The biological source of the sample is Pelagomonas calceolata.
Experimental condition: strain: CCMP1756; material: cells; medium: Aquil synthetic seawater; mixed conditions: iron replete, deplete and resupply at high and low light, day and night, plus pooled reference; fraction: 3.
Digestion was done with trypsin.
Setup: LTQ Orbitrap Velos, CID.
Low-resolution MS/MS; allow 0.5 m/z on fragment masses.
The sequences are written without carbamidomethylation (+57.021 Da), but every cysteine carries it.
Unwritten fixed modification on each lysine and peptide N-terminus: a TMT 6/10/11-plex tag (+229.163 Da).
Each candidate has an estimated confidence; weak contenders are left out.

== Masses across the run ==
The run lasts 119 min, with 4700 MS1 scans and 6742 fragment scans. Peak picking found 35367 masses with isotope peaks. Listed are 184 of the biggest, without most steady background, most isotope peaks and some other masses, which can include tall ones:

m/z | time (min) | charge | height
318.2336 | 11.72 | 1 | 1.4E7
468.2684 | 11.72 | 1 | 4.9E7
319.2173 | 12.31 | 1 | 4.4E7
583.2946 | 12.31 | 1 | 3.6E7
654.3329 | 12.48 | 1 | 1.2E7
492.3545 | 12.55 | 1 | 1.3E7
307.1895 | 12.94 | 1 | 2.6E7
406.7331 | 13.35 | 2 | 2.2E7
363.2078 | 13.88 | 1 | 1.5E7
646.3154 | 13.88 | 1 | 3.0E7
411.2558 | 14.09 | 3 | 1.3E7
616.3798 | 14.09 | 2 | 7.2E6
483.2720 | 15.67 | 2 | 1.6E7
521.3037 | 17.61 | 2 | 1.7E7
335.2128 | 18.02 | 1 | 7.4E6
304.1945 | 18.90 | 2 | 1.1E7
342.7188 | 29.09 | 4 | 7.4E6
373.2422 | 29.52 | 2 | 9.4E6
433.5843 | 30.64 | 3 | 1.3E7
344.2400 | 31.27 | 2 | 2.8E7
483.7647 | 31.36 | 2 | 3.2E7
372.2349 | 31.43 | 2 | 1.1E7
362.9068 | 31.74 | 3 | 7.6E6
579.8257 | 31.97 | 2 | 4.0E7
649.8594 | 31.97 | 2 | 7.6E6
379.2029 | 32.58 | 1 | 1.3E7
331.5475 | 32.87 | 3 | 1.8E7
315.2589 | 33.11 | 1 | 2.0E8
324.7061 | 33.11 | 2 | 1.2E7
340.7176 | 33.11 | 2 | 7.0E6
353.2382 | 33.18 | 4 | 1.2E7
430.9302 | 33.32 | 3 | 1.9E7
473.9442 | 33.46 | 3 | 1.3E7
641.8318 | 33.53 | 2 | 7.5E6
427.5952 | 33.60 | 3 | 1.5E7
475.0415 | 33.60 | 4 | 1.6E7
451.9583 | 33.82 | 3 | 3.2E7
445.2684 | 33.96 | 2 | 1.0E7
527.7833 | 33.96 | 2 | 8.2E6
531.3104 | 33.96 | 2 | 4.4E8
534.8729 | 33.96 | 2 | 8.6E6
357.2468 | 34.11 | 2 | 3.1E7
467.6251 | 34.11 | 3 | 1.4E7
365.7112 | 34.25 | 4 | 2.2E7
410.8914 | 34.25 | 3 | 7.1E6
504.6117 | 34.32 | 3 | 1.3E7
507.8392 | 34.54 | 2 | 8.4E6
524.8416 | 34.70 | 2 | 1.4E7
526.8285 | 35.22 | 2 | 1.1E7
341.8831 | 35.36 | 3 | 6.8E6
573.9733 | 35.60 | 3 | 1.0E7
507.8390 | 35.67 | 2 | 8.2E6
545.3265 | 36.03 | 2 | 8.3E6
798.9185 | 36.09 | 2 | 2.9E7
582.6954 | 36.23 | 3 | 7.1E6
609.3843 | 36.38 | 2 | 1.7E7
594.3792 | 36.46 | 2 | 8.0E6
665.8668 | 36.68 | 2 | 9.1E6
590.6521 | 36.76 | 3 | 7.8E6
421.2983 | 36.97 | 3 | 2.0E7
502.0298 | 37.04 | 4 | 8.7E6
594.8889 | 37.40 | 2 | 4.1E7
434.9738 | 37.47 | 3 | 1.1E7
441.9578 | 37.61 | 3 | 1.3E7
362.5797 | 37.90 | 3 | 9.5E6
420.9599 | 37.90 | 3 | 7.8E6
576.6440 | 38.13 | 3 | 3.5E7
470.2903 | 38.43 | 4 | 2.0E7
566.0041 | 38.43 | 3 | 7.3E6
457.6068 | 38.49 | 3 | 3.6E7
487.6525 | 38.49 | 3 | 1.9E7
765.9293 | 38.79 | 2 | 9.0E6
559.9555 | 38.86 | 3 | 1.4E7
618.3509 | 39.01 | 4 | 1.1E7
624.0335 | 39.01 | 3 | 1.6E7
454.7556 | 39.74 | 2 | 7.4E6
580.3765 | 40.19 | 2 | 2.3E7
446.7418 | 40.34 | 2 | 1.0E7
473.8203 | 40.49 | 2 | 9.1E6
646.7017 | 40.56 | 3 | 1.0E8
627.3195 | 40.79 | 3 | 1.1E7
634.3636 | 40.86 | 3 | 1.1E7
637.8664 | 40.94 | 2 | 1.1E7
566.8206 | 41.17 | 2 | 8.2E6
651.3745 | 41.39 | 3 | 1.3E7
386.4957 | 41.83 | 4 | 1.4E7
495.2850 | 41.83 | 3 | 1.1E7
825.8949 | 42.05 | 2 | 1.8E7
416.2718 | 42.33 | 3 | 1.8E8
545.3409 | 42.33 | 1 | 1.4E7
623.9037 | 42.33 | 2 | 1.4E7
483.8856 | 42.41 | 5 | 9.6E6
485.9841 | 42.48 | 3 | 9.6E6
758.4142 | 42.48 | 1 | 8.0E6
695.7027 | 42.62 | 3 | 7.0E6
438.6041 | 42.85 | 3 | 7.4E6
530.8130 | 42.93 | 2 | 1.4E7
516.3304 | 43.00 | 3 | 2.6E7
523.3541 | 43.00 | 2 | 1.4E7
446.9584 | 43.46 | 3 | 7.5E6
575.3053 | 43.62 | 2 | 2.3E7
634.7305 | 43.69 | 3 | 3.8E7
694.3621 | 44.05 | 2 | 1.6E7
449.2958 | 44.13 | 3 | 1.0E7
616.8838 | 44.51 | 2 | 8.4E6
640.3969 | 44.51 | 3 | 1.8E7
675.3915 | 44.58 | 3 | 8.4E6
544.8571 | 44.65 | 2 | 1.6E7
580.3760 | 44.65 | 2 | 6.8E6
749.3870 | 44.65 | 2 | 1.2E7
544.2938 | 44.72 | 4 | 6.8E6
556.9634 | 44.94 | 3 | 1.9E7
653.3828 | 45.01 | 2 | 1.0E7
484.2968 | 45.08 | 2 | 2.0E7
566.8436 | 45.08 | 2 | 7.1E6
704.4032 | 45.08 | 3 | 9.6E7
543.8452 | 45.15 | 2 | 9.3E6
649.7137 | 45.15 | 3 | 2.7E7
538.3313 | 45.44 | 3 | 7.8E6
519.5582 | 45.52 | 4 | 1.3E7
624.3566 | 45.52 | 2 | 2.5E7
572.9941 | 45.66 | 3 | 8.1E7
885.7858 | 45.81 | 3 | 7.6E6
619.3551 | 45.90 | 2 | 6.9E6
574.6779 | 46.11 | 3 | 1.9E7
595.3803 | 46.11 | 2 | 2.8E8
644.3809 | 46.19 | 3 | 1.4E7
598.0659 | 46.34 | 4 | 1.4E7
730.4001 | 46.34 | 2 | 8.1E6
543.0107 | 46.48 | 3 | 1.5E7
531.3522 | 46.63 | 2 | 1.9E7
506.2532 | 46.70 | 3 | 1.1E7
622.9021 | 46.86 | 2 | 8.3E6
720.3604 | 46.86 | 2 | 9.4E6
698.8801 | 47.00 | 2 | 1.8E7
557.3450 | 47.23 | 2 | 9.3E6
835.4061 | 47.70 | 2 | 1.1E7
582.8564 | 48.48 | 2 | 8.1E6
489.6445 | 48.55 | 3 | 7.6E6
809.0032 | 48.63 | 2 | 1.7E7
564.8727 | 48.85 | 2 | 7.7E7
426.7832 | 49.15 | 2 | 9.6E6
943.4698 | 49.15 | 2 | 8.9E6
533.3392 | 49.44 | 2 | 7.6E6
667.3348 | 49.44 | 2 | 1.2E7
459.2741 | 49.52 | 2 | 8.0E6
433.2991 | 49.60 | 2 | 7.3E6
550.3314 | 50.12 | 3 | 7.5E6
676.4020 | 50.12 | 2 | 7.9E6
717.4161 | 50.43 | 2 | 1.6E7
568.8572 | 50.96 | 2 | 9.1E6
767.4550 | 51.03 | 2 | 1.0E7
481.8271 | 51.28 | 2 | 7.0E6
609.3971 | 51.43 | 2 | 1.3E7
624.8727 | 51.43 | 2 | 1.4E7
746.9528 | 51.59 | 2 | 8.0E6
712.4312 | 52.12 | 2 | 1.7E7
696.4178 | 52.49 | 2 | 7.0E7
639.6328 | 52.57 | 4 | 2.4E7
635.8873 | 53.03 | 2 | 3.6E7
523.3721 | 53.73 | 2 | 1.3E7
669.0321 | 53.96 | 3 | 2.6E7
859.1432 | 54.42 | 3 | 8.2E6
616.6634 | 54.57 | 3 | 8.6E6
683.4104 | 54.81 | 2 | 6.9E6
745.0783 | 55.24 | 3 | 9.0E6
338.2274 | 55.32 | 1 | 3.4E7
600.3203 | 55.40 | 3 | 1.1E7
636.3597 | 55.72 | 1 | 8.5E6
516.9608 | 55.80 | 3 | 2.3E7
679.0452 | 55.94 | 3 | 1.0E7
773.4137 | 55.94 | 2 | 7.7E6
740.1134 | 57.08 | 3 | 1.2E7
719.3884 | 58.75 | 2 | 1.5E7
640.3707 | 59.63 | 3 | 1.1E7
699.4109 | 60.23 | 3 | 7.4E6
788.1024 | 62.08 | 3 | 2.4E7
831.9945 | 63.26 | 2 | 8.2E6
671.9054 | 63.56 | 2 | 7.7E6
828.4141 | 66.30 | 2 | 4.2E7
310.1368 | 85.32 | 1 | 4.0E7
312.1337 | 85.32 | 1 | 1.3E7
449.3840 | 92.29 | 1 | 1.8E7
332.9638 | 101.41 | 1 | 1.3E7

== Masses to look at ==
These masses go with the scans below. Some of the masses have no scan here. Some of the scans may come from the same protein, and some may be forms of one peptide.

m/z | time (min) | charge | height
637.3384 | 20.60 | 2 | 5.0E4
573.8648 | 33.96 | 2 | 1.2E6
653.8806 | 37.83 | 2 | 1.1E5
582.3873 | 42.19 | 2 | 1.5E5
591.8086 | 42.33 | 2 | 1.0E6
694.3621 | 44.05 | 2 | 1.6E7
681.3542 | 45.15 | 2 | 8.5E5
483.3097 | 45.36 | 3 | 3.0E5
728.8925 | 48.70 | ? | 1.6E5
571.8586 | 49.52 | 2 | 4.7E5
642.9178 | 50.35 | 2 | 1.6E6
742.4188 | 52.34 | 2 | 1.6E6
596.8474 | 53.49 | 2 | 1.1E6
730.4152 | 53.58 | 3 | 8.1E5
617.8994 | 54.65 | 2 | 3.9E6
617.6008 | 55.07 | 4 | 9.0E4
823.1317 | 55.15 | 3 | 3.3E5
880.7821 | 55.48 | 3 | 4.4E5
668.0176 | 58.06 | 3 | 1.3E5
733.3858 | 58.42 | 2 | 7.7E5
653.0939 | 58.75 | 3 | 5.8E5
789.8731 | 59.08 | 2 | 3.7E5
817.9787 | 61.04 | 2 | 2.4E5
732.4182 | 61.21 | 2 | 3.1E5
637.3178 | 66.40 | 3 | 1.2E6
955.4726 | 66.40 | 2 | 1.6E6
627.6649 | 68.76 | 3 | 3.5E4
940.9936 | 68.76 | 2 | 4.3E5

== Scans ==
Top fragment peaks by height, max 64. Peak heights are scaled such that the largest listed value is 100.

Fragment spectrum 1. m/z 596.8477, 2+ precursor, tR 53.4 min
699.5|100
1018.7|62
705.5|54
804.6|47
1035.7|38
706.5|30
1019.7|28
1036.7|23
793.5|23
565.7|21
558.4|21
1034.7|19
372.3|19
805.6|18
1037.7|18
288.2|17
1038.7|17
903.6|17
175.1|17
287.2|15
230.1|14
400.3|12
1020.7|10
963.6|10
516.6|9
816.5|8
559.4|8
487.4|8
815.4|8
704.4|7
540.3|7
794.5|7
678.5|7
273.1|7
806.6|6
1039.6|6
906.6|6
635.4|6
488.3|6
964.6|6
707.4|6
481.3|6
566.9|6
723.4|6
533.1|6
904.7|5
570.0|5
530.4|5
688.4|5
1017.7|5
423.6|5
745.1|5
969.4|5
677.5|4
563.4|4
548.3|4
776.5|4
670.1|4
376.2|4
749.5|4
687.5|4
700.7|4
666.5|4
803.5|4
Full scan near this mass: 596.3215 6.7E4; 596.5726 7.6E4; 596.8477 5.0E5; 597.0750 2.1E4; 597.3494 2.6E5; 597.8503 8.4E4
Fragment annotation:
175.1 y1
635.4 y5
706.5 y6
793.5 y7
906.6 y8
287.2 b1
400.3 b2
487.4 b3
558.4 b4
705.5 b5
804.6 b6
903.6 b7
1018.7 b8
687.5 b5-H2O
530.4 a4
677.5 a5
372.3 a2 or y3-NH3
559.4 b4 M+1
707.4 y6 M+1
794.5 y7 M+1
805.6 b6 M+1
904.7 b7 M+1
1019.7 b8 M+1
Sequences that fit:
1. GISAFVVDR (0.99)
Protein: Short-chain specific acyl-CoA dehydrogenase, mitochondrial (PECAL_5P27550, A0A8J2SVL1)

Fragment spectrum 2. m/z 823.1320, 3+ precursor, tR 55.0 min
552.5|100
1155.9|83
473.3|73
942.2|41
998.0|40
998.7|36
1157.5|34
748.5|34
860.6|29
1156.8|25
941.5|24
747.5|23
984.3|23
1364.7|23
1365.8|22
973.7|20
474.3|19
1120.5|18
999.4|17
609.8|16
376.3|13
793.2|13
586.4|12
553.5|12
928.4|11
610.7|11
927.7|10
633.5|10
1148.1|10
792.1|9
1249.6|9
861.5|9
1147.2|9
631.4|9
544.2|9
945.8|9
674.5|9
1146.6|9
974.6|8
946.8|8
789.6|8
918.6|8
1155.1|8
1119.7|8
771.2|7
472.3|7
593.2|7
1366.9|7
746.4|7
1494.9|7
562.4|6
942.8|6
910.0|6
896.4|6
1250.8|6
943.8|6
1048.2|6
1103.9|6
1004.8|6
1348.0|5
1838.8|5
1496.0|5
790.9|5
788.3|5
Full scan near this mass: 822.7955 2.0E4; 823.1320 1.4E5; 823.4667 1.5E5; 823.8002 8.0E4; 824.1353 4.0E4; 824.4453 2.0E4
Fragment annotation:
376.3 y1
473.3 y2
586.4 y3
472.3 y4(2+)
1103.9 y5
609.8 y6(2+)
1348.0 y7
1494.9 y8
562.4 b4
633.5 b5
747.5 b6
860.6 b7
973.7 b8
1120.5 b9
1249.6 b10
1364.7 b11
941.5 b13(2+)
998.0 b14(2+)
474.3 y2 M+1
861.5 b7 M+1
974.6 b8 M+1
1250.8 b10 M+1
1365.8 b11 M+1
1496.0 y8 M+1
Sequences that fit:
1. GSSTANLIFEDCKIPK (0.99)
Protein: Short-chain specific acyl-CoA dehydrogenase, mitochondrial (PECAL_5P27550, A0A8J2SVL1)

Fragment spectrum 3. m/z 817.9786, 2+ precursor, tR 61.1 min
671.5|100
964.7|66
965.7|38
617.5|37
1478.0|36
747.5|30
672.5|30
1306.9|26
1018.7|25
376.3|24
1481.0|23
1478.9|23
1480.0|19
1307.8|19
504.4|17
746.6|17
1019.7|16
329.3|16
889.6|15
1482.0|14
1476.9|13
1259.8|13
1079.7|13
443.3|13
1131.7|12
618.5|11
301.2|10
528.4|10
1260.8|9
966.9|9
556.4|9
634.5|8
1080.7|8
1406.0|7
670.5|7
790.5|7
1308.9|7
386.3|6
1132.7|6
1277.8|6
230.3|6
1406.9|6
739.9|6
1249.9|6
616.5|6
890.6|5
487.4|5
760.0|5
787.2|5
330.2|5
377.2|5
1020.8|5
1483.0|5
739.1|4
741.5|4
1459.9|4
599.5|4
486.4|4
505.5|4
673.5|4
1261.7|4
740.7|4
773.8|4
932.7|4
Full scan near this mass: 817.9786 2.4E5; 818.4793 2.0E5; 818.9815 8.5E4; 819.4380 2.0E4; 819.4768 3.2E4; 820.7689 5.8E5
Fragment annotation:
376.3 y1
504.4 y2
617.5 y3
746.6 y4
964.7 y6
1079.7 y7
1249.9 y9
1306.9 y10
329.3 b1
386.3 b2
443.3 b3
556.4 b4
671.5 b5
889.6 b7
1018.7 b8
1131.7 b9
1259.8 b10
486.4 y2-H2O
487.4 y2-NH3
599.5 y3-H2O
616.5 y9-H2O(2+)
301.2 a1
528.4 a4
790.5 a6
377.2 y1 M+1
505.5 y2 M+1
618.5 y3 M+1
672.5 b5 M+1
890.6 b7 M+1
965.7 y6 M+1
1019.7 b8 M+1
1080.7 y7 M+1
1132.7 b9 M+1
1260.8 b10 M+1
1307.8 y10 M+1
Sequences that fit:
1. VGGLDFAELQK (0.99)
Protein: glutamate synthase (ferredoxin) (PCAL00307_LOCUS14131, A0A7S3ZZ22)

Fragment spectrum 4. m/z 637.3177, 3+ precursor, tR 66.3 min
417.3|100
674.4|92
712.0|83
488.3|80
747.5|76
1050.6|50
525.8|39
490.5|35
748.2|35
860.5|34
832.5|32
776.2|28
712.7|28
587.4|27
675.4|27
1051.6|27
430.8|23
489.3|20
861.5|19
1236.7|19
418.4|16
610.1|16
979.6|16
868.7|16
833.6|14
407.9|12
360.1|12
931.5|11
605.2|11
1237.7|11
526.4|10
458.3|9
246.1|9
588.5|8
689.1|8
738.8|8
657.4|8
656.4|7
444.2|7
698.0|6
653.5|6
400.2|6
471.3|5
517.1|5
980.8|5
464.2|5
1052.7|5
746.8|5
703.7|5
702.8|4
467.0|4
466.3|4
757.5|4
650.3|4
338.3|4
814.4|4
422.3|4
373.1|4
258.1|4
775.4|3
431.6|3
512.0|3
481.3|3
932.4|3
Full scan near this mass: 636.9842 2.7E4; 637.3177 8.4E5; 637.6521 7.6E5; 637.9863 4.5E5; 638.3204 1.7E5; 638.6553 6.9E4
Fragment annotation:
246.1 y2
360.1 y3
417.3 y4
488.3 y5
860.5 y7
430.8 y7(2+)
931.5 y8
466.3 y8(2+)
458.3 b2
587.4 b3
775.4 b5
832.5 b6
979.6 b7
490.5 b7(2+)
1050.6 b8
525.8 b8(2+)
712.0 b10(2+)
747.5 b11(2+)
776.2 b12(2+)
868.7 b14(2+)
400.2 y4-NH3
471.3 y5-NH3
653.5 y12-H2O(2+)
757.5 b5-H2O
814.4 b6-H2O
481.3 b7-H2O(2+)
610.1 b9-H2O(2+) or y11-H2O(2+)
674.4 y6 or b4
1236.7 y11 or b9
418.4 y4 M+1
489.3 y5 M+1
588.5 b3 M+1
833.6 b6 M+1
861.5 y7 M+1
932.4 y8 M+1
980.8 b7 M+1
1051.6 b8 M+1
Sequences that fit:
1. DIESTGFAWWAGNAR (0.99)
Protein: Photosystem II CP43 reaction center protein (PCAL00307_LOCUS15663, A0A7S4A0M5)

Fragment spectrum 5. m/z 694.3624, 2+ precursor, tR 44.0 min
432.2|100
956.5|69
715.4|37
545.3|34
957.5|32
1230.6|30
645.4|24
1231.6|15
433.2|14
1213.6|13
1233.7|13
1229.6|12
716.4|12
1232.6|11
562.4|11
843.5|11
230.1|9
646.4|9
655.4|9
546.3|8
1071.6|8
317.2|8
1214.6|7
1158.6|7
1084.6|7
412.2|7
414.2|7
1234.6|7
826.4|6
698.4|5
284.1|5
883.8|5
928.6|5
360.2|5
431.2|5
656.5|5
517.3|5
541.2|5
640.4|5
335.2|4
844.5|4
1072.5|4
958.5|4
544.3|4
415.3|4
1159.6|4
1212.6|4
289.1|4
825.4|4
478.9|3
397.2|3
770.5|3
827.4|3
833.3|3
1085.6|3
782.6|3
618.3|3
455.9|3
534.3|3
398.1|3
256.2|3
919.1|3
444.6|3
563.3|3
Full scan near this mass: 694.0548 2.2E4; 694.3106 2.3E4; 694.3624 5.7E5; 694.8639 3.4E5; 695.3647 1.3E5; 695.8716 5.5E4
Fragment annotation:
618.3 y4
715.4 y5
843.5 y6
956.5 y7
1071.6 y8
317.2 b1
545.3 b3
770.5 b5
1084.6 b7
1213.6 b8
698.4 y5-NH3
825.4 y6-H2O
826.4 y6-NH3
655.4 b4-H2O
289.1 a1
517.3 a3
645.4 a4
928.6 a6
432.2 y3 or b2
546.3 b3 M+1
716.4 y5 M+1
827.4 y6-NH3 M+1
844.5 y6 M+1
957.5 y7 M+1
1072.5 y8 M+1
1085.6 b7 M+1
1214.6 b8 M+1
Sequences that fit:
1. SDIQPWQER (0.99)
Protein: Photosystem II CP43 reaction center protein (PCAL00307_LOCUS15663, A0A7S4A0M5)

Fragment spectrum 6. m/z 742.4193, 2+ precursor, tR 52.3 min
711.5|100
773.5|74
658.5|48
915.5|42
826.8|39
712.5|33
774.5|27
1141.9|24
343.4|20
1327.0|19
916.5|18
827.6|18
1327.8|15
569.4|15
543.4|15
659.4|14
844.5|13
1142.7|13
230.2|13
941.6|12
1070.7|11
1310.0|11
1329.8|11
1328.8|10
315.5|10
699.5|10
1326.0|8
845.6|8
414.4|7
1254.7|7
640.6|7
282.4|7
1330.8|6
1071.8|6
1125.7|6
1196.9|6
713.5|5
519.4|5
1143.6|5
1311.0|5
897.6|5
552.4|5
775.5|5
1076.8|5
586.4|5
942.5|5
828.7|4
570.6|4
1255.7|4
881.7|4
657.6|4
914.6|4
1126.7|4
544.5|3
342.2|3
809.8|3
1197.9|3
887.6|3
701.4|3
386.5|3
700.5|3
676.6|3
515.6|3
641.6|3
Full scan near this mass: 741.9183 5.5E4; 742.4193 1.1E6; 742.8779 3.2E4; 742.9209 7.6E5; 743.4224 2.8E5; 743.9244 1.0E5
Fragment annotation:
569.4 y5
711.5 y7
826.8 y8
941.6 y9
1070.7 y10
1141.9 y11
343.4 b1
414.4 b2
543.4 b3
658.5 b4
773.5 b5
844.5 b6
915.5 b7
1125.7 b9
1310.0 b11
342.2 y3-NH3
552.4 y5-NH3
897.6 b7-H2O
315.5 a1
386.5 a2
515.6 a3
887.6 a7
544.5 b3 M+1
570.6 y5 M+1
659.4 b4 M+1
712.5 y7 M+1
774.5 b5 M+1
827.6 y8 M+1
845.6 b6 M+1
916.5 b7 M+1
942.5 y9 M+1
1071.8 y10 M+1
1126.7 b9 M+1
1142.7 y11 M+1
1311.0 b11 M+1
Sequences that fit:
1. LAEDDAAPIALR (0.99)
Protein: Uncharacterized protein (PECAL_2P02090, A0A8J2SDR7)

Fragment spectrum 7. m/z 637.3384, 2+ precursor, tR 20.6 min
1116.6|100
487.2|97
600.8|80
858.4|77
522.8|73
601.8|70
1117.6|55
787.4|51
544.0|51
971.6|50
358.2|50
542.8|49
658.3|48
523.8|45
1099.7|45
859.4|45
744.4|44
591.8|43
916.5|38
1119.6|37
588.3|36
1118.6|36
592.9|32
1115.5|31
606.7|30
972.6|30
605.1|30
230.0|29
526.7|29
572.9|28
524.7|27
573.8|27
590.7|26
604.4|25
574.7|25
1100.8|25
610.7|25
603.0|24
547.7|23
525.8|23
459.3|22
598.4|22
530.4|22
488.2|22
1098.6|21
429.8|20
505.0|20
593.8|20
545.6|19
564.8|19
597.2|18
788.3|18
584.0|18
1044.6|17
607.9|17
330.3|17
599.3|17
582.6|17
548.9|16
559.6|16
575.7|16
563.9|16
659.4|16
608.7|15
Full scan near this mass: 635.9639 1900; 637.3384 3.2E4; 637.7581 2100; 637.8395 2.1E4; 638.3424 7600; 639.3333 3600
Fragment annotation:
530.4 y4
658.3 y5
787.4 y6
916.5 y7
358.2 b1
487.2 b2
744.4 b4
858.4 b5
971.6 b6
1099.7 b7
598.4 b3-H2O
330.3 a1
459.3 a2
588.3 a3
488.2 b2 M+1
659.4 y5 M+1
788.3 y6 M+1
859.4 b5 M+1
972.6 b6 M+1
1100.8 b7 M+1
Sequences that fit:
1. QEEQNIQR (0.95)
Protein: Ion transport domain-containing protein (PECAL_2P20640, A0A8J2SAL2)

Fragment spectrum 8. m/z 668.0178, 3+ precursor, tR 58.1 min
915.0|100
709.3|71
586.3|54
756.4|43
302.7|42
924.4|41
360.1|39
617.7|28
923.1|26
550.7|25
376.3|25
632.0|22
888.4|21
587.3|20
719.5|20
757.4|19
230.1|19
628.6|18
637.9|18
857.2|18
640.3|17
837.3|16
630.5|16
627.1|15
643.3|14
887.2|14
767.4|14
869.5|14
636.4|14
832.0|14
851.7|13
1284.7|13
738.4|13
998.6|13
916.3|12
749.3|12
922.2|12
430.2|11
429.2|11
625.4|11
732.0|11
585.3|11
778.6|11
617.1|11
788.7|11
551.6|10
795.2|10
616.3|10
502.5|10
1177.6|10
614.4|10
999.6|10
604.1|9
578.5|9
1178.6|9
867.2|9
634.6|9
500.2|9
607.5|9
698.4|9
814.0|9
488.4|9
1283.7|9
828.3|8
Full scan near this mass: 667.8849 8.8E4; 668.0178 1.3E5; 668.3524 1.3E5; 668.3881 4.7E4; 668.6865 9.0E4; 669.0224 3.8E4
Fragment annotation:
719.5 y6
360.1 y6(2+)
709.3 y13(2+)
795.2 y15(2+)
851.7 y16(2+)
586.3 b4
643.3 b5
756.4 b6
869.5 b7
998.6 b8
1283.7 b11
857.2 b15(2+)
915.0 b16(2+)
429.2 y3-NH3
625.4 b5-H2O
738.4 b6-H2O
302.7 y8(3+) or y5(2+)
500.2 b8(2+) or y4-NH3
587.3 b4 M+1
757.4 b6 M+1
999.6 b8 M+1
Sequences that fit:
1. ALGDGLLEVADDSARDR (0.99)
Protein: Uncharacterized protein (PCAL00307_LOCUS21098, A0A7S4A769)

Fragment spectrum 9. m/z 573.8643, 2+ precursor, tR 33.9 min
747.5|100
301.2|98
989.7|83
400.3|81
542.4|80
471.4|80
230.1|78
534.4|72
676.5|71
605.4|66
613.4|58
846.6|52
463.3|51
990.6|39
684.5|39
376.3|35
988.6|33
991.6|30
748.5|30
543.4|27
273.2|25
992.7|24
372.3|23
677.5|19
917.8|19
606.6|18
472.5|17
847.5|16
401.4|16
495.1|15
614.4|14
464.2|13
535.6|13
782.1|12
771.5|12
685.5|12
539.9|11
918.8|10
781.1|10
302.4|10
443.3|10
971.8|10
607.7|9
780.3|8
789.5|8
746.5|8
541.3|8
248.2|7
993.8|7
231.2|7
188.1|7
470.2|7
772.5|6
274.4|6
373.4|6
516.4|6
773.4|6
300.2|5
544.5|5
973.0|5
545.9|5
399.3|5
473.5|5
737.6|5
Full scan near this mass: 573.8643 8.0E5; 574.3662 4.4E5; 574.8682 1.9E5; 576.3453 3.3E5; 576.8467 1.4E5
Fragment annotation:
376.3 y1
463.3 y2
534.4 y3
605.4 y4
676.5 y5
747.5 y6
846.6 y7
301.2 b1
400.3 b2
471.4 b3
542.4 b4
613.4 b5
684.5 b6
771.5 b7
516.4 y3-H2O
273.2 a1
372.3 a2
443.3 a3
401.4 b2 M+1
464.2 y2 M+1
472.5 b3 M+1
543.4 b4 M+1
606.6 y4 M+1
614.4 b5 M+1
677.5 y5 M+1
685.5 b6 M+1
748.5 y6 M+1
772.5 b7 M+1
847.5 y7 M+1
Sequences that fit:
1. AVAAAASK (0.98)
Protein: Uncharacterized protein (PECAL_1P09220, A0A8J2WRN2)

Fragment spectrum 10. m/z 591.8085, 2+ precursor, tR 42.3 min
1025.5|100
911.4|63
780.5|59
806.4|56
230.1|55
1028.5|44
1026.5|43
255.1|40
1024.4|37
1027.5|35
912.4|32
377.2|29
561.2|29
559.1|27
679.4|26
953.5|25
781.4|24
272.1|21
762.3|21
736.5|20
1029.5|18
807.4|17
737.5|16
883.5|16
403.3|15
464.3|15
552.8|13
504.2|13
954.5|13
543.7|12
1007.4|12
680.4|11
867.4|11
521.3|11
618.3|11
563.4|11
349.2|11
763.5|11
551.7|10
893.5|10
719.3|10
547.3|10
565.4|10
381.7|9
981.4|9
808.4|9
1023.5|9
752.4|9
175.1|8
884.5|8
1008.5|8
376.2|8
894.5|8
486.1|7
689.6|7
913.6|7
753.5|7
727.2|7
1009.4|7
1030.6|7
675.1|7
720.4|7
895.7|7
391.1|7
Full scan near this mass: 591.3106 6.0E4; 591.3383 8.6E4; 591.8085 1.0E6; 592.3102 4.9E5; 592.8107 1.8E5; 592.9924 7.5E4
Fragment annotation:
175.1 y1
272.1 y2
403.3 y3
504.2 y4
618.3 y5
719.3 y6
806.4 y7
377.2 b1
464.3 b2
565.4 b3
679.4 b4
780.5 b5
911.4 b6
486.1 y4-H2O
547.3 b3-H2O
762.3 b5-H2O
893.5 b6-H2O
349.2 a1
680.4 b4 M+1
763.5 b5-H2O M+1
781.4 b5 M+1
807.4 y7 M+1
912.4 b6 M+1
Sequences that fit:
1. FSTNTMPR (0.99)
Protein: glutamate synthase (ferredoxin) (PCAL00307_LOCUS14131, A0A7S3ZZ22)

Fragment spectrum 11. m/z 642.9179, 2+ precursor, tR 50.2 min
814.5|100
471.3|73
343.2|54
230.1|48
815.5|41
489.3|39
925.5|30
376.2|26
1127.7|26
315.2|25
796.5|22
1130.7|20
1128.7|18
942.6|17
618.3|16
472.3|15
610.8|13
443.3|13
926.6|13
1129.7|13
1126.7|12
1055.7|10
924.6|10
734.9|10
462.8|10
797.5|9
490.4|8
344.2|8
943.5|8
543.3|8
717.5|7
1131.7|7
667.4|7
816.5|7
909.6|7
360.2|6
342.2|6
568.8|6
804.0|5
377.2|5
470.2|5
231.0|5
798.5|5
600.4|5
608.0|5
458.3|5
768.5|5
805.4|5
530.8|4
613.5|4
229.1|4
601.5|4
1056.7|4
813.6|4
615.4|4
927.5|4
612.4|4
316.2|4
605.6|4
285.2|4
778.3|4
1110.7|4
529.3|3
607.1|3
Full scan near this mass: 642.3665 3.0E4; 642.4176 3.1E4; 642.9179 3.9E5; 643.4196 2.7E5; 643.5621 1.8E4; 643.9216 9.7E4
Fragment annotation:
376.2 y1
489.3 y2
618.3 y3
717.5 y4
814.5 y5
942.6 y6
343.2 b1
471.3 b2
667.4 b4
796.5 b5
909.6 b6
600.4 y3-H2O
924.6 y6-H2O
925.5 y6-NH3
462.8 y6-H2O(2+)
315.2 a1
443.3 a2
768.5 a5
377.2 y1 M+1
490.4 y2 M+1
815.5 y5 M+1
926.6 y6-NH3 M+1
943.5 y6 M+1
Sequences that fit:
1. IQPVELK (0.99)
Protein: glutamate synthase (ferredoxin) (PCAL00307_LOCUS14131, A0A7S3ZZ22)

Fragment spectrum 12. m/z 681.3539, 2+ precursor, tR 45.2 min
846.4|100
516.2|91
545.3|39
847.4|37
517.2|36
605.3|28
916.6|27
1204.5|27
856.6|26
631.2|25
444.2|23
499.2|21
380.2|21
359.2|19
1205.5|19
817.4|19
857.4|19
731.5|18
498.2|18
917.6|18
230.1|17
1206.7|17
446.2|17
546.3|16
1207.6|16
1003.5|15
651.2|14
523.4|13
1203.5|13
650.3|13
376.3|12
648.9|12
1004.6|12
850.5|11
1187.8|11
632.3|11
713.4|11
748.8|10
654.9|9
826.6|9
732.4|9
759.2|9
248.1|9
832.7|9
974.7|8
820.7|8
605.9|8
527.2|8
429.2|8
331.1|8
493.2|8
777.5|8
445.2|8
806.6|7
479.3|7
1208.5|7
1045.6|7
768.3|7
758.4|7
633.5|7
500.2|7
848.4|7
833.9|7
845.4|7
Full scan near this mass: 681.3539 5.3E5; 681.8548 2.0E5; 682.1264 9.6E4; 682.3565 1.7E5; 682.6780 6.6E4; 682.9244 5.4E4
Fragment annotation:
516.2 y5
631.2 y6
817.4 y7
1003.5 y9
359.2 b1
446.2 b2
545.3 b3
731.5 b4
846.4 b5
1045.6 b7
499.2 y5-NH3
493.2 y9-H2O(2+)
527.2 b3-H2O
713.4 b4-H2O
331.1 a1
500.2 y5-NH3 M+1
546.3 b3 M+1
632.3 y6 M+1
732.4 b4 M+1
847.4 b5 M+1
1004.6 y9 M+1
Sequences that fit:
1. ESVWDQAAAR (0.99)
Protein: Probable threonine--tRNA ligase, cytoplasmic (PCAL00307_LOCUS15775, A0A7S4EAD1)

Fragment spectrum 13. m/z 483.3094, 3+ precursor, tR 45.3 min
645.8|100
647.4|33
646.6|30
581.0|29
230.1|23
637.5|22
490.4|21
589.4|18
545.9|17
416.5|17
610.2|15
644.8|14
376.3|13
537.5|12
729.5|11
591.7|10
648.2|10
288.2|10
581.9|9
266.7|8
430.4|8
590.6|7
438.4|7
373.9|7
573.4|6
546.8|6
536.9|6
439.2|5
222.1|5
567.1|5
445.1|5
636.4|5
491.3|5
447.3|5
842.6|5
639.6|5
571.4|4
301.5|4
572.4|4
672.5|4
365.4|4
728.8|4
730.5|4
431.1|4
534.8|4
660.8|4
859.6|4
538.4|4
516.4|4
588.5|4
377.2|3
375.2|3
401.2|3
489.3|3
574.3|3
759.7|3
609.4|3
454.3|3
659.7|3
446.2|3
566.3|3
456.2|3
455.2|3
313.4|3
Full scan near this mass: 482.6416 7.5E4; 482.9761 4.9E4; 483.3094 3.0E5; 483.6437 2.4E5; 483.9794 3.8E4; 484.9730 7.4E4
Fragment annotation:
376.3 y1
490.4 y2
589.4 y3
859.6 b6
377.2 y1 M+1
491.3 y2 M+1
Sequences that fit:
1. GRFVGLVNK (0.99)
Protein: Thioredoxin domain-containing protein (PECAL_1P21310, A0A8J2WXM7)

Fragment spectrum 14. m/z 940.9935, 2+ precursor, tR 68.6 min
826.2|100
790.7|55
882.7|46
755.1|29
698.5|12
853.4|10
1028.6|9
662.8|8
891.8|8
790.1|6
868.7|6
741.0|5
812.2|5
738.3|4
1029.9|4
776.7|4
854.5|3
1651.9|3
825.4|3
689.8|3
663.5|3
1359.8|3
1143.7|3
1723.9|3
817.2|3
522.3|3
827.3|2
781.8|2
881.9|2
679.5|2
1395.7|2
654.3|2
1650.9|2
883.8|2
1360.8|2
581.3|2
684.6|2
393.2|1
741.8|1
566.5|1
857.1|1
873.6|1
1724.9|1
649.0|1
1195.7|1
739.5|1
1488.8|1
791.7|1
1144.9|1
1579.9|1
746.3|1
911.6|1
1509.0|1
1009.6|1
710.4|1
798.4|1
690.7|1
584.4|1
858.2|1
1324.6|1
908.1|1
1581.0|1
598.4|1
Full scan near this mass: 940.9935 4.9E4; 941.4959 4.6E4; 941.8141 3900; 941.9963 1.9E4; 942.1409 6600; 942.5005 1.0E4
Fragment annotation:
1028.6 y10
1143.7 y11
1359.8 y13
522.3 b2
738.3 b4
853.4 b5
1324.6 b9
662.8 b9(2+)
1395.7 b10
698.5 b10(2+)
755.1 b11(2+)
790.7 b12(2+)
826.2 b13(2+)
882.7 b14(2+)
825.4 a5
739.5 b4 M+1
1360.8 y13 M+1
Sequences that fit:
1. YESEDRSVEALAALV (0.99)
Protein: Thioredoxin domain-containing protein (PECAL_1P21310, A0A8J2WXM7)

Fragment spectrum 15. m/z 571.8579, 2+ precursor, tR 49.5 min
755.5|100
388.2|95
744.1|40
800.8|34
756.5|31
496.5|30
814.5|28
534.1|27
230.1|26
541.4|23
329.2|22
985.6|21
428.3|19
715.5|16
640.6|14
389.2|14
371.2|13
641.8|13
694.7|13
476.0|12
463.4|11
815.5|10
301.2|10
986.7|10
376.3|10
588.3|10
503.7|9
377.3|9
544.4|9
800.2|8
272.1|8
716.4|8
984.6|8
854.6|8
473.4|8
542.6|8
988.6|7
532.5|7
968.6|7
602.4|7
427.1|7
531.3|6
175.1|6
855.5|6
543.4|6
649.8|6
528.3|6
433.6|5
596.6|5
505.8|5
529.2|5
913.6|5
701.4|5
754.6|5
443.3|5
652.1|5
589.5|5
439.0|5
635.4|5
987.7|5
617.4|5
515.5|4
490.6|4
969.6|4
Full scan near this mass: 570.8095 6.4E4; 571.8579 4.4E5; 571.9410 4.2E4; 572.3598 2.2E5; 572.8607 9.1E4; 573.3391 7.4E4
Fragment annotation:
175.1 y1
388.2 y3
602.4 y5
715.5 y6
814.5 y7
329.2 b1
428.3 b2
541.4 b3
640.6 b4
755.5 b5
854.6 b6
968.6 b7
272.1 y2-NH3
371.2 y3-NH3
301.2 a1
389.2 y3 M+1
542.6 b3 M+1
716.4 y6 M+1
756.5 b5 M+1
815.5 y7 M+1
969.6 b7 M+1
Sequences that fit:
1. VVLVDVNR (0.99)
Protein: Ketoreductase domain-containing protein (PECAL_6P16030, A0A8J2T0Q9)

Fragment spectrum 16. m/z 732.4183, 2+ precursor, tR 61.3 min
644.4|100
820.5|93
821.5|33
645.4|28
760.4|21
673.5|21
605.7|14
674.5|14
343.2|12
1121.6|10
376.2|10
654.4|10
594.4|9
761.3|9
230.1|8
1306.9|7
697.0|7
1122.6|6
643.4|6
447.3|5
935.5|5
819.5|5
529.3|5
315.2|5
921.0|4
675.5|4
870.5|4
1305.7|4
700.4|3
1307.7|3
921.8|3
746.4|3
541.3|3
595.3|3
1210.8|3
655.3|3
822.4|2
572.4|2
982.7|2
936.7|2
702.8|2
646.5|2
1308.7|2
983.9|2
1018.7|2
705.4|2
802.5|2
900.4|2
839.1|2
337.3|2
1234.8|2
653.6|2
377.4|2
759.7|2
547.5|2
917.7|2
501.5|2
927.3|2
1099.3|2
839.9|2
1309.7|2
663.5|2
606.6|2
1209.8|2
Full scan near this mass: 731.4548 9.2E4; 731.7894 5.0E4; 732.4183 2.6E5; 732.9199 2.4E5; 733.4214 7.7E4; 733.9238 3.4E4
Fragment annotation:
376.2 y1
447.3 y2
594.4 y3
820.5 y5
935.5 y6
1121.6 y7
343.2 b1
529.3 b2
644.4 b3
870.5 b5
705.4 y4-H2O
802.5 y5-H2O
315.2 a1
377.4 y1 M+1
595.3 y3 M+1
645.4 b3 M+1
821.5 y5 M+1
936.7 y6 M+1
1122.6 y7 M+1
Sequences that fit:
1. IWDPEFAK (0.99)
Protein: Uncharacterized protein (PCAL00307_LOCUS8140, A0A7S3ZSP9)

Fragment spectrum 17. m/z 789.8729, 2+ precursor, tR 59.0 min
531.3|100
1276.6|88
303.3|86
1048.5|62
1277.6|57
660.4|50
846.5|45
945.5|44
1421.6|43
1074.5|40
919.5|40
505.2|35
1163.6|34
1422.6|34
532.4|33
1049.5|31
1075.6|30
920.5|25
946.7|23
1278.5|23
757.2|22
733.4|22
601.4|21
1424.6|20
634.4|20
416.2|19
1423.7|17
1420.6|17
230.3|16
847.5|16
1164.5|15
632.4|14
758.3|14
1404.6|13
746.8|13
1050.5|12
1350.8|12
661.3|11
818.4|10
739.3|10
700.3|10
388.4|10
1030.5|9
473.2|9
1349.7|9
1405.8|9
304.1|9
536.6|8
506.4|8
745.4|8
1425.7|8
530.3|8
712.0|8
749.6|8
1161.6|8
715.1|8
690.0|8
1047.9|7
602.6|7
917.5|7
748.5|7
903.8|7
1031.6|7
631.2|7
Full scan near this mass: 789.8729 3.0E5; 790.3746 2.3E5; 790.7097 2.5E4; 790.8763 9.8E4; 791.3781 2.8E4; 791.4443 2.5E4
Fragment annotation:
303.3 y3
505.2 y5
634.4 y6
733.4 y7
919.5 y8
1048.5 y9
1163.6 y10
416.2 b1
531.3 b2
660.4 b3
846.5 b4
945.5 b5
1074.5 b6
1161.6 b7
1276.6 b8
1404.6 b10
1030.5 y9-H2O
388.4 a1
632.4 a3
818.4 a4
917.5 a5
506.4 y5 M+1
532.4 b2 M+1
661.3 b3 M+1
847.5 b4 M+1
920.5 y8 M+1
946.7 b5 M+1
1031.6 y9-H2O M+1
1049.5 y9 M+1
1075.6 b6 M+1
1164.5 y10 M+1
1277.6 b8 M+1
Sequences that fit:
1. WDEWVESDAGR (0.99)
Protein: Histone H1 (PECAL_4P11490, A0A8J2X491)

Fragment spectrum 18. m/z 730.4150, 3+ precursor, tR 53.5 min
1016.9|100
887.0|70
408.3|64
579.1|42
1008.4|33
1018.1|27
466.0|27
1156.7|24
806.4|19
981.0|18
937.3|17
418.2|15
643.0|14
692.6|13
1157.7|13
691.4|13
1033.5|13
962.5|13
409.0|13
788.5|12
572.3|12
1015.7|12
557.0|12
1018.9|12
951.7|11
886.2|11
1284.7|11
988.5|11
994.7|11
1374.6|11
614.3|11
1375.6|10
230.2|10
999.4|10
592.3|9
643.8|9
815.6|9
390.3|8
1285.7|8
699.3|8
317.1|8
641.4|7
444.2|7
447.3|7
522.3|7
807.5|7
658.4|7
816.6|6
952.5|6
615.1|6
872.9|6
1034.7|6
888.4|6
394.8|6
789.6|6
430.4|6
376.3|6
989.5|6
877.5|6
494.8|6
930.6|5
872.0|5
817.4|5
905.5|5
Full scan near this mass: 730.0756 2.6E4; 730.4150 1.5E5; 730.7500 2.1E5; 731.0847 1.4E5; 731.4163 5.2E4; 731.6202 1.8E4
Fragment annotation:
815.6 y5
408.3 y5(2+)
930.6 y6
466.0 y6(2+)
1156.7 y8
579.1 y8(2+)
614.3 y9(2+)
1284.7 y10
643.0 y10(2+)
692.6 y11(2+)
887.0 y15(2+)
937.3 y16(2+)
317.1 b1
418.2 b2
572.3 b4
806.4 b6
905.5 b7
962.5 b8
1033.5 b9
1374.6 b12
951.7 b15(2+)
1008.4 b16(2+)
788.5 b6-H2O
557.0 b10-H2O(2+)
390.3 a2
691.4 a5
789.6 b6-H2O M+1
807.5 b6 M+1
1157.7 y8 M+1
1285.7 y10 M+1
1375.6 b12 M+1
Sequences that fit:
1. STPGFSVGAPEDKLGIR (0.99)
Protein: Short-chain specific acyl-CoA dehydrogenase, mitochondrial (PECAL_5P27550, A0A8J2SVL1)

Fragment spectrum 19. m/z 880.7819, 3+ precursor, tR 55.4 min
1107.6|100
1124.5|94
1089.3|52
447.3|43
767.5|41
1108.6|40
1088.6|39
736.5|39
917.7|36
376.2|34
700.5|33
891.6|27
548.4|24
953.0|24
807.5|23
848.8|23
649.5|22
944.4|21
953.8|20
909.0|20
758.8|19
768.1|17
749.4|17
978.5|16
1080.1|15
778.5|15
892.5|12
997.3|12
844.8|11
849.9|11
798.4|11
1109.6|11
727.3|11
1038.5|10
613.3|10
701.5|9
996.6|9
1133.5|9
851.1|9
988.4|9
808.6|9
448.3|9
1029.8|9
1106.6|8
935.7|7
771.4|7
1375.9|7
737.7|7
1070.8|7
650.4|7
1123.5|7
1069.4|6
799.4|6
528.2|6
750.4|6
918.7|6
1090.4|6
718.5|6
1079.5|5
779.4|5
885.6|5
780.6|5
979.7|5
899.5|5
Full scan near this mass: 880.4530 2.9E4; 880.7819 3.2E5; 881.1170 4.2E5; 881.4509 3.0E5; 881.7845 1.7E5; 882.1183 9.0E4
Fragment annotation:
376.2 y1
447.3 y2
548.4 y3
649.5 y4
736.5 y5
807.5 y6
935.7 y8
767.5 y15(2+)
778.5 b5
891.6 b6
978.5 b7
1107.6 b8
1375.9 b11
917.7 b17(2+)
953.0 b18(2+)
996.6 b19(2+)
1133.5 b22(2+)
718.5 y5-H2O
1088.6 b21-H2O(2+)
448.3 y2 M+1
650.4 y4 M+1
737.7 y5 M+1
779.4 b5 M+1
808.6 y6 M+1
892.5 b6 M+1
979.7 b7 M+1
1108.6 b8 M+1
Sequences that fit:
1. IGCFALSEPGNGSDAGAASTTAK (0.99)
Protein: Short-chain specific acyl-CoA dehydrogenase, mitochondrial (PECAL_5P27550, A0A8J2SVL1)

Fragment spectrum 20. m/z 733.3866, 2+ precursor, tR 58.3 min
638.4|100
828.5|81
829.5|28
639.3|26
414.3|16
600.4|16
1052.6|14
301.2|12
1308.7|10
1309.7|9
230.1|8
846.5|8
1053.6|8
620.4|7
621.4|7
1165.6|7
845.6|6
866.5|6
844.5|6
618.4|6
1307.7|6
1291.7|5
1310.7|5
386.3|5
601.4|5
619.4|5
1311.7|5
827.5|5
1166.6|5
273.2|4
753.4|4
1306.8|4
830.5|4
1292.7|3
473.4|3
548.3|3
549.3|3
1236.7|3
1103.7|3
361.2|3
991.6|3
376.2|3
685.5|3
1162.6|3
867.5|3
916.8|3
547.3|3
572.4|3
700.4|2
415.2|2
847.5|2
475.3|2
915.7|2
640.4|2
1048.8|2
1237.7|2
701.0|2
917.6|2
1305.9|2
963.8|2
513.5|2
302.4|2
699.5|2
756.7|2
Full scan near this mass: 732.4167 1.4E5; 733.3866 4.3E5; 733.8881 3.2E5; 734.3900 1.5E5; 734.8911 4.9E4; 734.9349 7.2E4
Fragment annotation:
475.3 y4
638.4 y5
753.4 y6
866.5 y7
1052.6 y8
1165.6 y9
301.2 b1
414.3 b2
600.4 b3
828.5 b5
991.6 b6
1048.8 b7
1162.6 b8
1291.7 b9
620.4 y5-H2O
273.2 a1
386.3 a2
572.4 a3
685.5 a4
415.2 b2 M+1
601.4 b3 M+1
639.3 y5 M+1
829.5 b5 M+1
867.5 y7 M+1
1053.6 y8 M+1
1166.6 y9 M+1
1292.7 b9 M+1
Sequences that fit:
1. AIWLDYGNER (0.99)
Protein: Thioredoxin domain-containing protein (PECAL_1P21310, A0A8J2WXM7)

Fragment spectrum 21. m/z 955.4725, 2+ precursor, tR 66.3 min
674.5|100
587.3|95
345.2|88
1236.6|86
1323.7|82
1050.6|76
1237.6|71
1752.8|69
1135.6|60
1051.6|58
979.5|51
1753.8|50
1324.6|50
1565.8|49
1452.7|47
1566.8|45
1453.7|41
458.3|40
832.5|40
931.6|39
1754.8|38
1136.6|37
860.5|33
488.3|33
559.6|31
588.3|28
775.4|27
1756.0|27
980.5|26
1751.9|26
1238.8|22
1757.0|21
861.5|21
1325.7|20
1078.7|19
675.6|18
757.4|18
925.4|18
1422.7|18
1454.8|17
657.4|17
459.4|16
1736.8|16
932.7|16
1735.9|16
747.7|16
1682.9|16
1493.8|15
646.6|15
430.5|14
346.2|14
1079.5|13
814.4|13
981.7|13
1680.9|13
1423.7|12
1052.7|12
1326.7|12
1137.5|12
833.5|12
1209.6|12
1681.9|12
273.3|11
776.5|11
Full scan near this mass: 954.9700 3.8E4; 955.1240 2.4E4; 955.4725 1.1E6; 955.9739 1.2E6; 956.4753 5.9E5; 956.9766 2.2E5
Same neutral mass as scan 4, at another charge and at about the same time. The peaks in common include that scan's b3, b5, b6, b7, b8, y5, y7 and y8.
Fragment annotation:
488.3 y5
860.5 y7
931.6 y8
1078.7 y9
1135.6 y10
1236.6 y11
1323.7 y12
1452.7 y13
1565.8 y14
345.2 b1
458.3 b2
587.3 b3
775.4 b5
832.5 b6
979.5 b7
1050.6 b8
1422.7 b10
1493.8 b11
1735.9 b14
757.4 b5-H2O
814.4 b6-H2O
657.4 y6-NH3 or b4-NH3
674.5 y6 or b4
459.4 b2 M+1
588.3 b3 M+1
776.5 b5 M+1
833.5 b6 M+1
861.5 y7 M+1
932.7 y8 M+1
980.5 b7 M+1
1051.6 b8 M+1
1136.6 y10 M+1
1237.6 y11 M+1
1324.6 y12 M+1
1423.7 b10 M+1
1453.7 y13 M+1
1566.8 y14 M+1
1736.8 b14 M+1
Sequences that fit:
1. DIESTGFAWWAGNAR (0.99)
Protein: Photosystem II CP43 reaction center protein (PCAL00307_LOCUS15663, A0A7S4A0M5)

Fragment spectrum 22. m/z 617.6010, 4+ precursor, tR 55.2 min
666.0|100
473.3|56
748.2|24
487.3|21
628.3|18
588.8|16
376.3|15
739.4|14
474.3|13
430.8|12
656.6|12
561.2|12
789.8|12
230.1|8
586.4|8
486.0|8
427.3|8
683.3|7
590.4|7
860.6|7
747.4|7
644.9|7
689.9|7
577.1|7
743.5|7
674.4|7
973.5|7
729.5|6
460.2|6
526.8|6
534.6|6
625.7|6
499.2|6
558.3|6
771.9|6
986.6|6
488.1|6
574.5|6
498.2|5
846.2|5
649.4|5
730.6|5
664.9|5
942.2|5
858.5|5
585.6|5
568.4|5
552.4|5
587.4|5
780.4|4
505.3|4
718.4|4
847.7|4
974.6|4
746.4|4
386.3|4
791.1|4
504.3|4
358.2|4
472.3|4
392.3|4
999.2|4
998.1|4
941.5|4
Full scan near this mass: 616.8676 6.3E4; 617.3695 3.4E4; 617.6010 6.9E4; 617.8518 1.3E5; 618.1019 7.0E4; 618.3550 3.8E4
Same neutral mass as scan 2, in a different charge state and at about the same time. Recurring here: scan 2's b6, b7, b8, b13(2+), b14(2+), y1, y2 and y3.
Fragment annotation:
376.3 y1
473.3 y2
586.4 y3
748.2 y8(2+)
747.4 b6
860.6 b7
430.8 b7(2+)
973.5 b8
487.3 b8(2+)
561.2 b9(2+)
941.5 b13(2+)
998.1 b14(2+)
358.2 y1-H2O
474.3 y2 M+1
974.6 b8 M+1
Sequences that fit:
1. GSSTANLIFEDCKIPK (0.99)
Protein: Short-chain specific acyl-CoA dehydrogenase, mitochondrial (PECAL_5P27550, A0A8J2SVL1)

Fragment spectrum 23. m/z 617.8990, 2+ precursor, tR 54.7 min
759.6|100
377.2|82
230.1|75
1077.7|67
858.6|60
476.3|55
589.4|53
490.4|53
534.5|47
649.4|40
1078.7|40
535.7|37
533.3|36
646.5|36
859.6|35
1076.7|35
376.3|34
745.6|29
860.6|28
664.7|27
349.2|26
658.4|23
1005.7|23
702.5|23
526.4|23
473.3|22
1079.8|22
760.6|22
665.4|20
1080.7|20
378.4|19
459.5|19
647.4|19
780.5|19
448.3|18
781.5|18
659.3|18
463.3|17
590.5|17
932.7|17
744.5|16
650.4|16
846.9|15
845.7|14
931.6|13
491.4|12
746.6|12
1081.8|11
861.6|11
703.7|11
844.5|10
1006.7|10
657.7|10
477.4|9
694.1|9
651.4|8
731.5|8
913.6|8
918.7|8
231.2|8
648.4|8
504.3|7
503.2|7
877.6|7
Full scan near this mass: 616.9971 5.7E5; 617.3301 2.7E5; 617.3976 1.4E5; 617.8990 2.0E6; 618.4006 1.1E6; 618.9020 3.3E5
Relative to scan 13, this peptide measures about 213.12 Da lighter. Recurring here: that scan's y1, y2 and y3. Moved by the same mass: that scan's b6 to 646.5 (b4 here).
Fragment annotation:
376.3 y1
490.4 y2
589.4 y3
702.5 y4
759.6 y5
858.6 y6
377.2 b1
476.3 b2
533.3 b3
646.5 b4
745.6 b5
473.3 y2-NH3
349.2 a1
448.3 a2
378.4 b1 M+1
477.4 b2 M+1
491.4 y2 M+1
590.5 y3 M+1
647.4 b4 M+1
703.7 y4 M+1
746.6 b5 M+1
760.6 y5 M+1
Sequences that fit:
1. FVGLVNK (0.99)
Protein: Thioredoxin domain-containing protein (PECAL_1P21310, A0A8J2WXM7)

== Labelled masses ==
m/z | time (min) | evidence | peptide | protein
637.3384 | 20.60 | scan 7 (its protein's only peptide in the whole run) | QEEQNIQR | Ion transport domain-containing protein (A0A8J2SAL2) (rests on one peptide)
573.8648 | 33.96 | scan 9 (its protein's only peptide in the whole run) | AVAAAASK | Uncharacterized protein (A0A8J2WRN2) (rests on one peptide)
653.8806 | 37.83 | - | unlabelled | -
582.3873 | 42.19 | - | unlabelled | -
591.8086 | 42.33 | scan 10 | FSTNTMPR | glutamate synthase (ferredoxin) (A0A7S3ZZ22)
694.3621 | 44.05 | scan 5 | SDIQPWQER | Photosystem II CP43 reaction center protein (A0A7S4A0M5)
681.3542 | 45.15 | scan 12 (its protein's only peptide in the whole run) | ESVWDQAAAR | Probable threonine--tRNA ligase, cytoplasmic (A0A7S4EAD1) (rests on one peptide)
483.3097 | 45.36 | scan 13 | GRFVGLVNK | Thioredoxin domain-containing protein (A0A8J2WXM7)
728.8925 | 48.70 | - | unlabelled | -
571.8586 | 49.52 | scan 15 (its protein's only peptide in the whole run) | VVLVDVNR | Ketoreductase domain-containing protein (A0A8J2T0Q9) (rests on one peptide)
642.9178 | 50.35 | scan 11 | IQPVELK | glutamate synthase (ferredoxin) (A0A7S3ZZ22)
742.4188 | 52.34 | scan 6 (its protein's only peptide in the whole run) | LAEDDAAPIALR | Uncharacterized protein (A0A8J2SDR7) (rests on one peptide)
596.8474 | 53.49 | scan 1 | GISAFVVDR | Short-chain specific acyl-CoA dehydrogenase, mitochondrial (A0A8J2SVL1)
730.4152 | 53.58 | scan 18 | STPGFSVGAPEDKLGIR | Short-chain specific acyl-CoA dehydrogenase, mitochondrial (A0A8J2SVL1)
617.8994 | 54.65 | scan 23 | FVGLVNK | Thioredoxin domain-containing protein (A0A8J2WXM7)
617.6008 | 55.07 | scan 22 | GSSTANLIFEDCKIPK | Short-chain specific acyl-CoA dehydrogenase, mitochondrial (A0A8J2SVL1)
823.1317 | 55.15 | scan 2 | GSSTANLIFEDCKIPK | Short-chain specific acyl-CoA dehydrogenase, mitochondrial (A0A8J2SVL1)
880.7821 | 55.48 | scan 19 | IGCFALSEPGNGSDAGAASTTAK | Short-chain specific acyl-CoA dehydrogenase, mitochondrial (A0A8J2SVL1)
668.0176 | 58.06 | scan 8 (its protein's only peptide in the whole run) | ALGDGLLEVADDSARDR | Uncharacterized protein (A0A7S4A769) (rests on one peptide)
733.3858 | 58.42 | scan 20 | AIWLDYGNER | Thioredoxin domain-containing protein (A0A8J2WXM7)
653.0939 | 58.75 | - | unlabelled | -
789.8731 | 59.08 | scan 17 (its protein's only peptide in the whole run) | WDEWVESDAGR | Histone H1 (A0A8J2X491) (rests on one peptide)
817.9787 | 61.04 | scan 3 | VGGLDFAELQK | glutamate synthase (ferredoxin) (A0A7S3ZZ22)
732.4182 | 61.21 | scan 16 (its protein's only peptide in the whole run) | IWDPEFAK | Uncharacterized protein (A0A7S3ZSP9) (rests on one peptide)
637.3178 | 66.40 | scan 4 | DIESTGFAWWAGNAR | Photosystem II CP43 reaction center protein (A0A7S4A0M5)
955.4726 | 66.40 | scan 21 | DIESTGFAWWAGNAR | Photosystem II CP43 reaction center protein (A0A7S4A0M5)
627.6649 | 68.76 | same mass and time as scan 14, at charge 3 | YESEDRSVEALAALV | Thioredoxin domain-containing protein (A0A8J2WXM7)
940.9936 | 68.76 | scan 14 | YESEDRSVEALAALV | Thioredoxin domain-containing protein (A0A8J2WXM7)

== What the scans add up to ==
- Scans 1, 2, 18, 19 and 22: 4 peptides of Short-chain specific acyl-CoA dehydrogenase, mitochondrial (PECAL_5P27550, A0A8J2SVL1). These scans cover residues 138-160 and 198-239 of its 422 residues.
- Scans 3, 10 and 11: 3 peptides of glutamate synthase (ferredoxin) (PCAL00307_LOCUS14131, A0A7S3ZZ22). These scans cover residues 309-316, 864-874 and 1410-1416 of its 1637 residues.
- Scans 4, 5 and 21: 2 peptides of Photosystem II CP43 reaction center protein (PCAL00307_LOCUS15663, A0A7S4A0M5). These scans cover residues 23-37 and 378-386 of its 469 residues.
- Scans 13, 14, 20 and 23: 4 peptides of Thioredoxin domain-containing protein (PECAL_1P21310, A0A8J2WXM7). These scans cover residues 275-284, 286-294 and 406-420 of its 420 residues.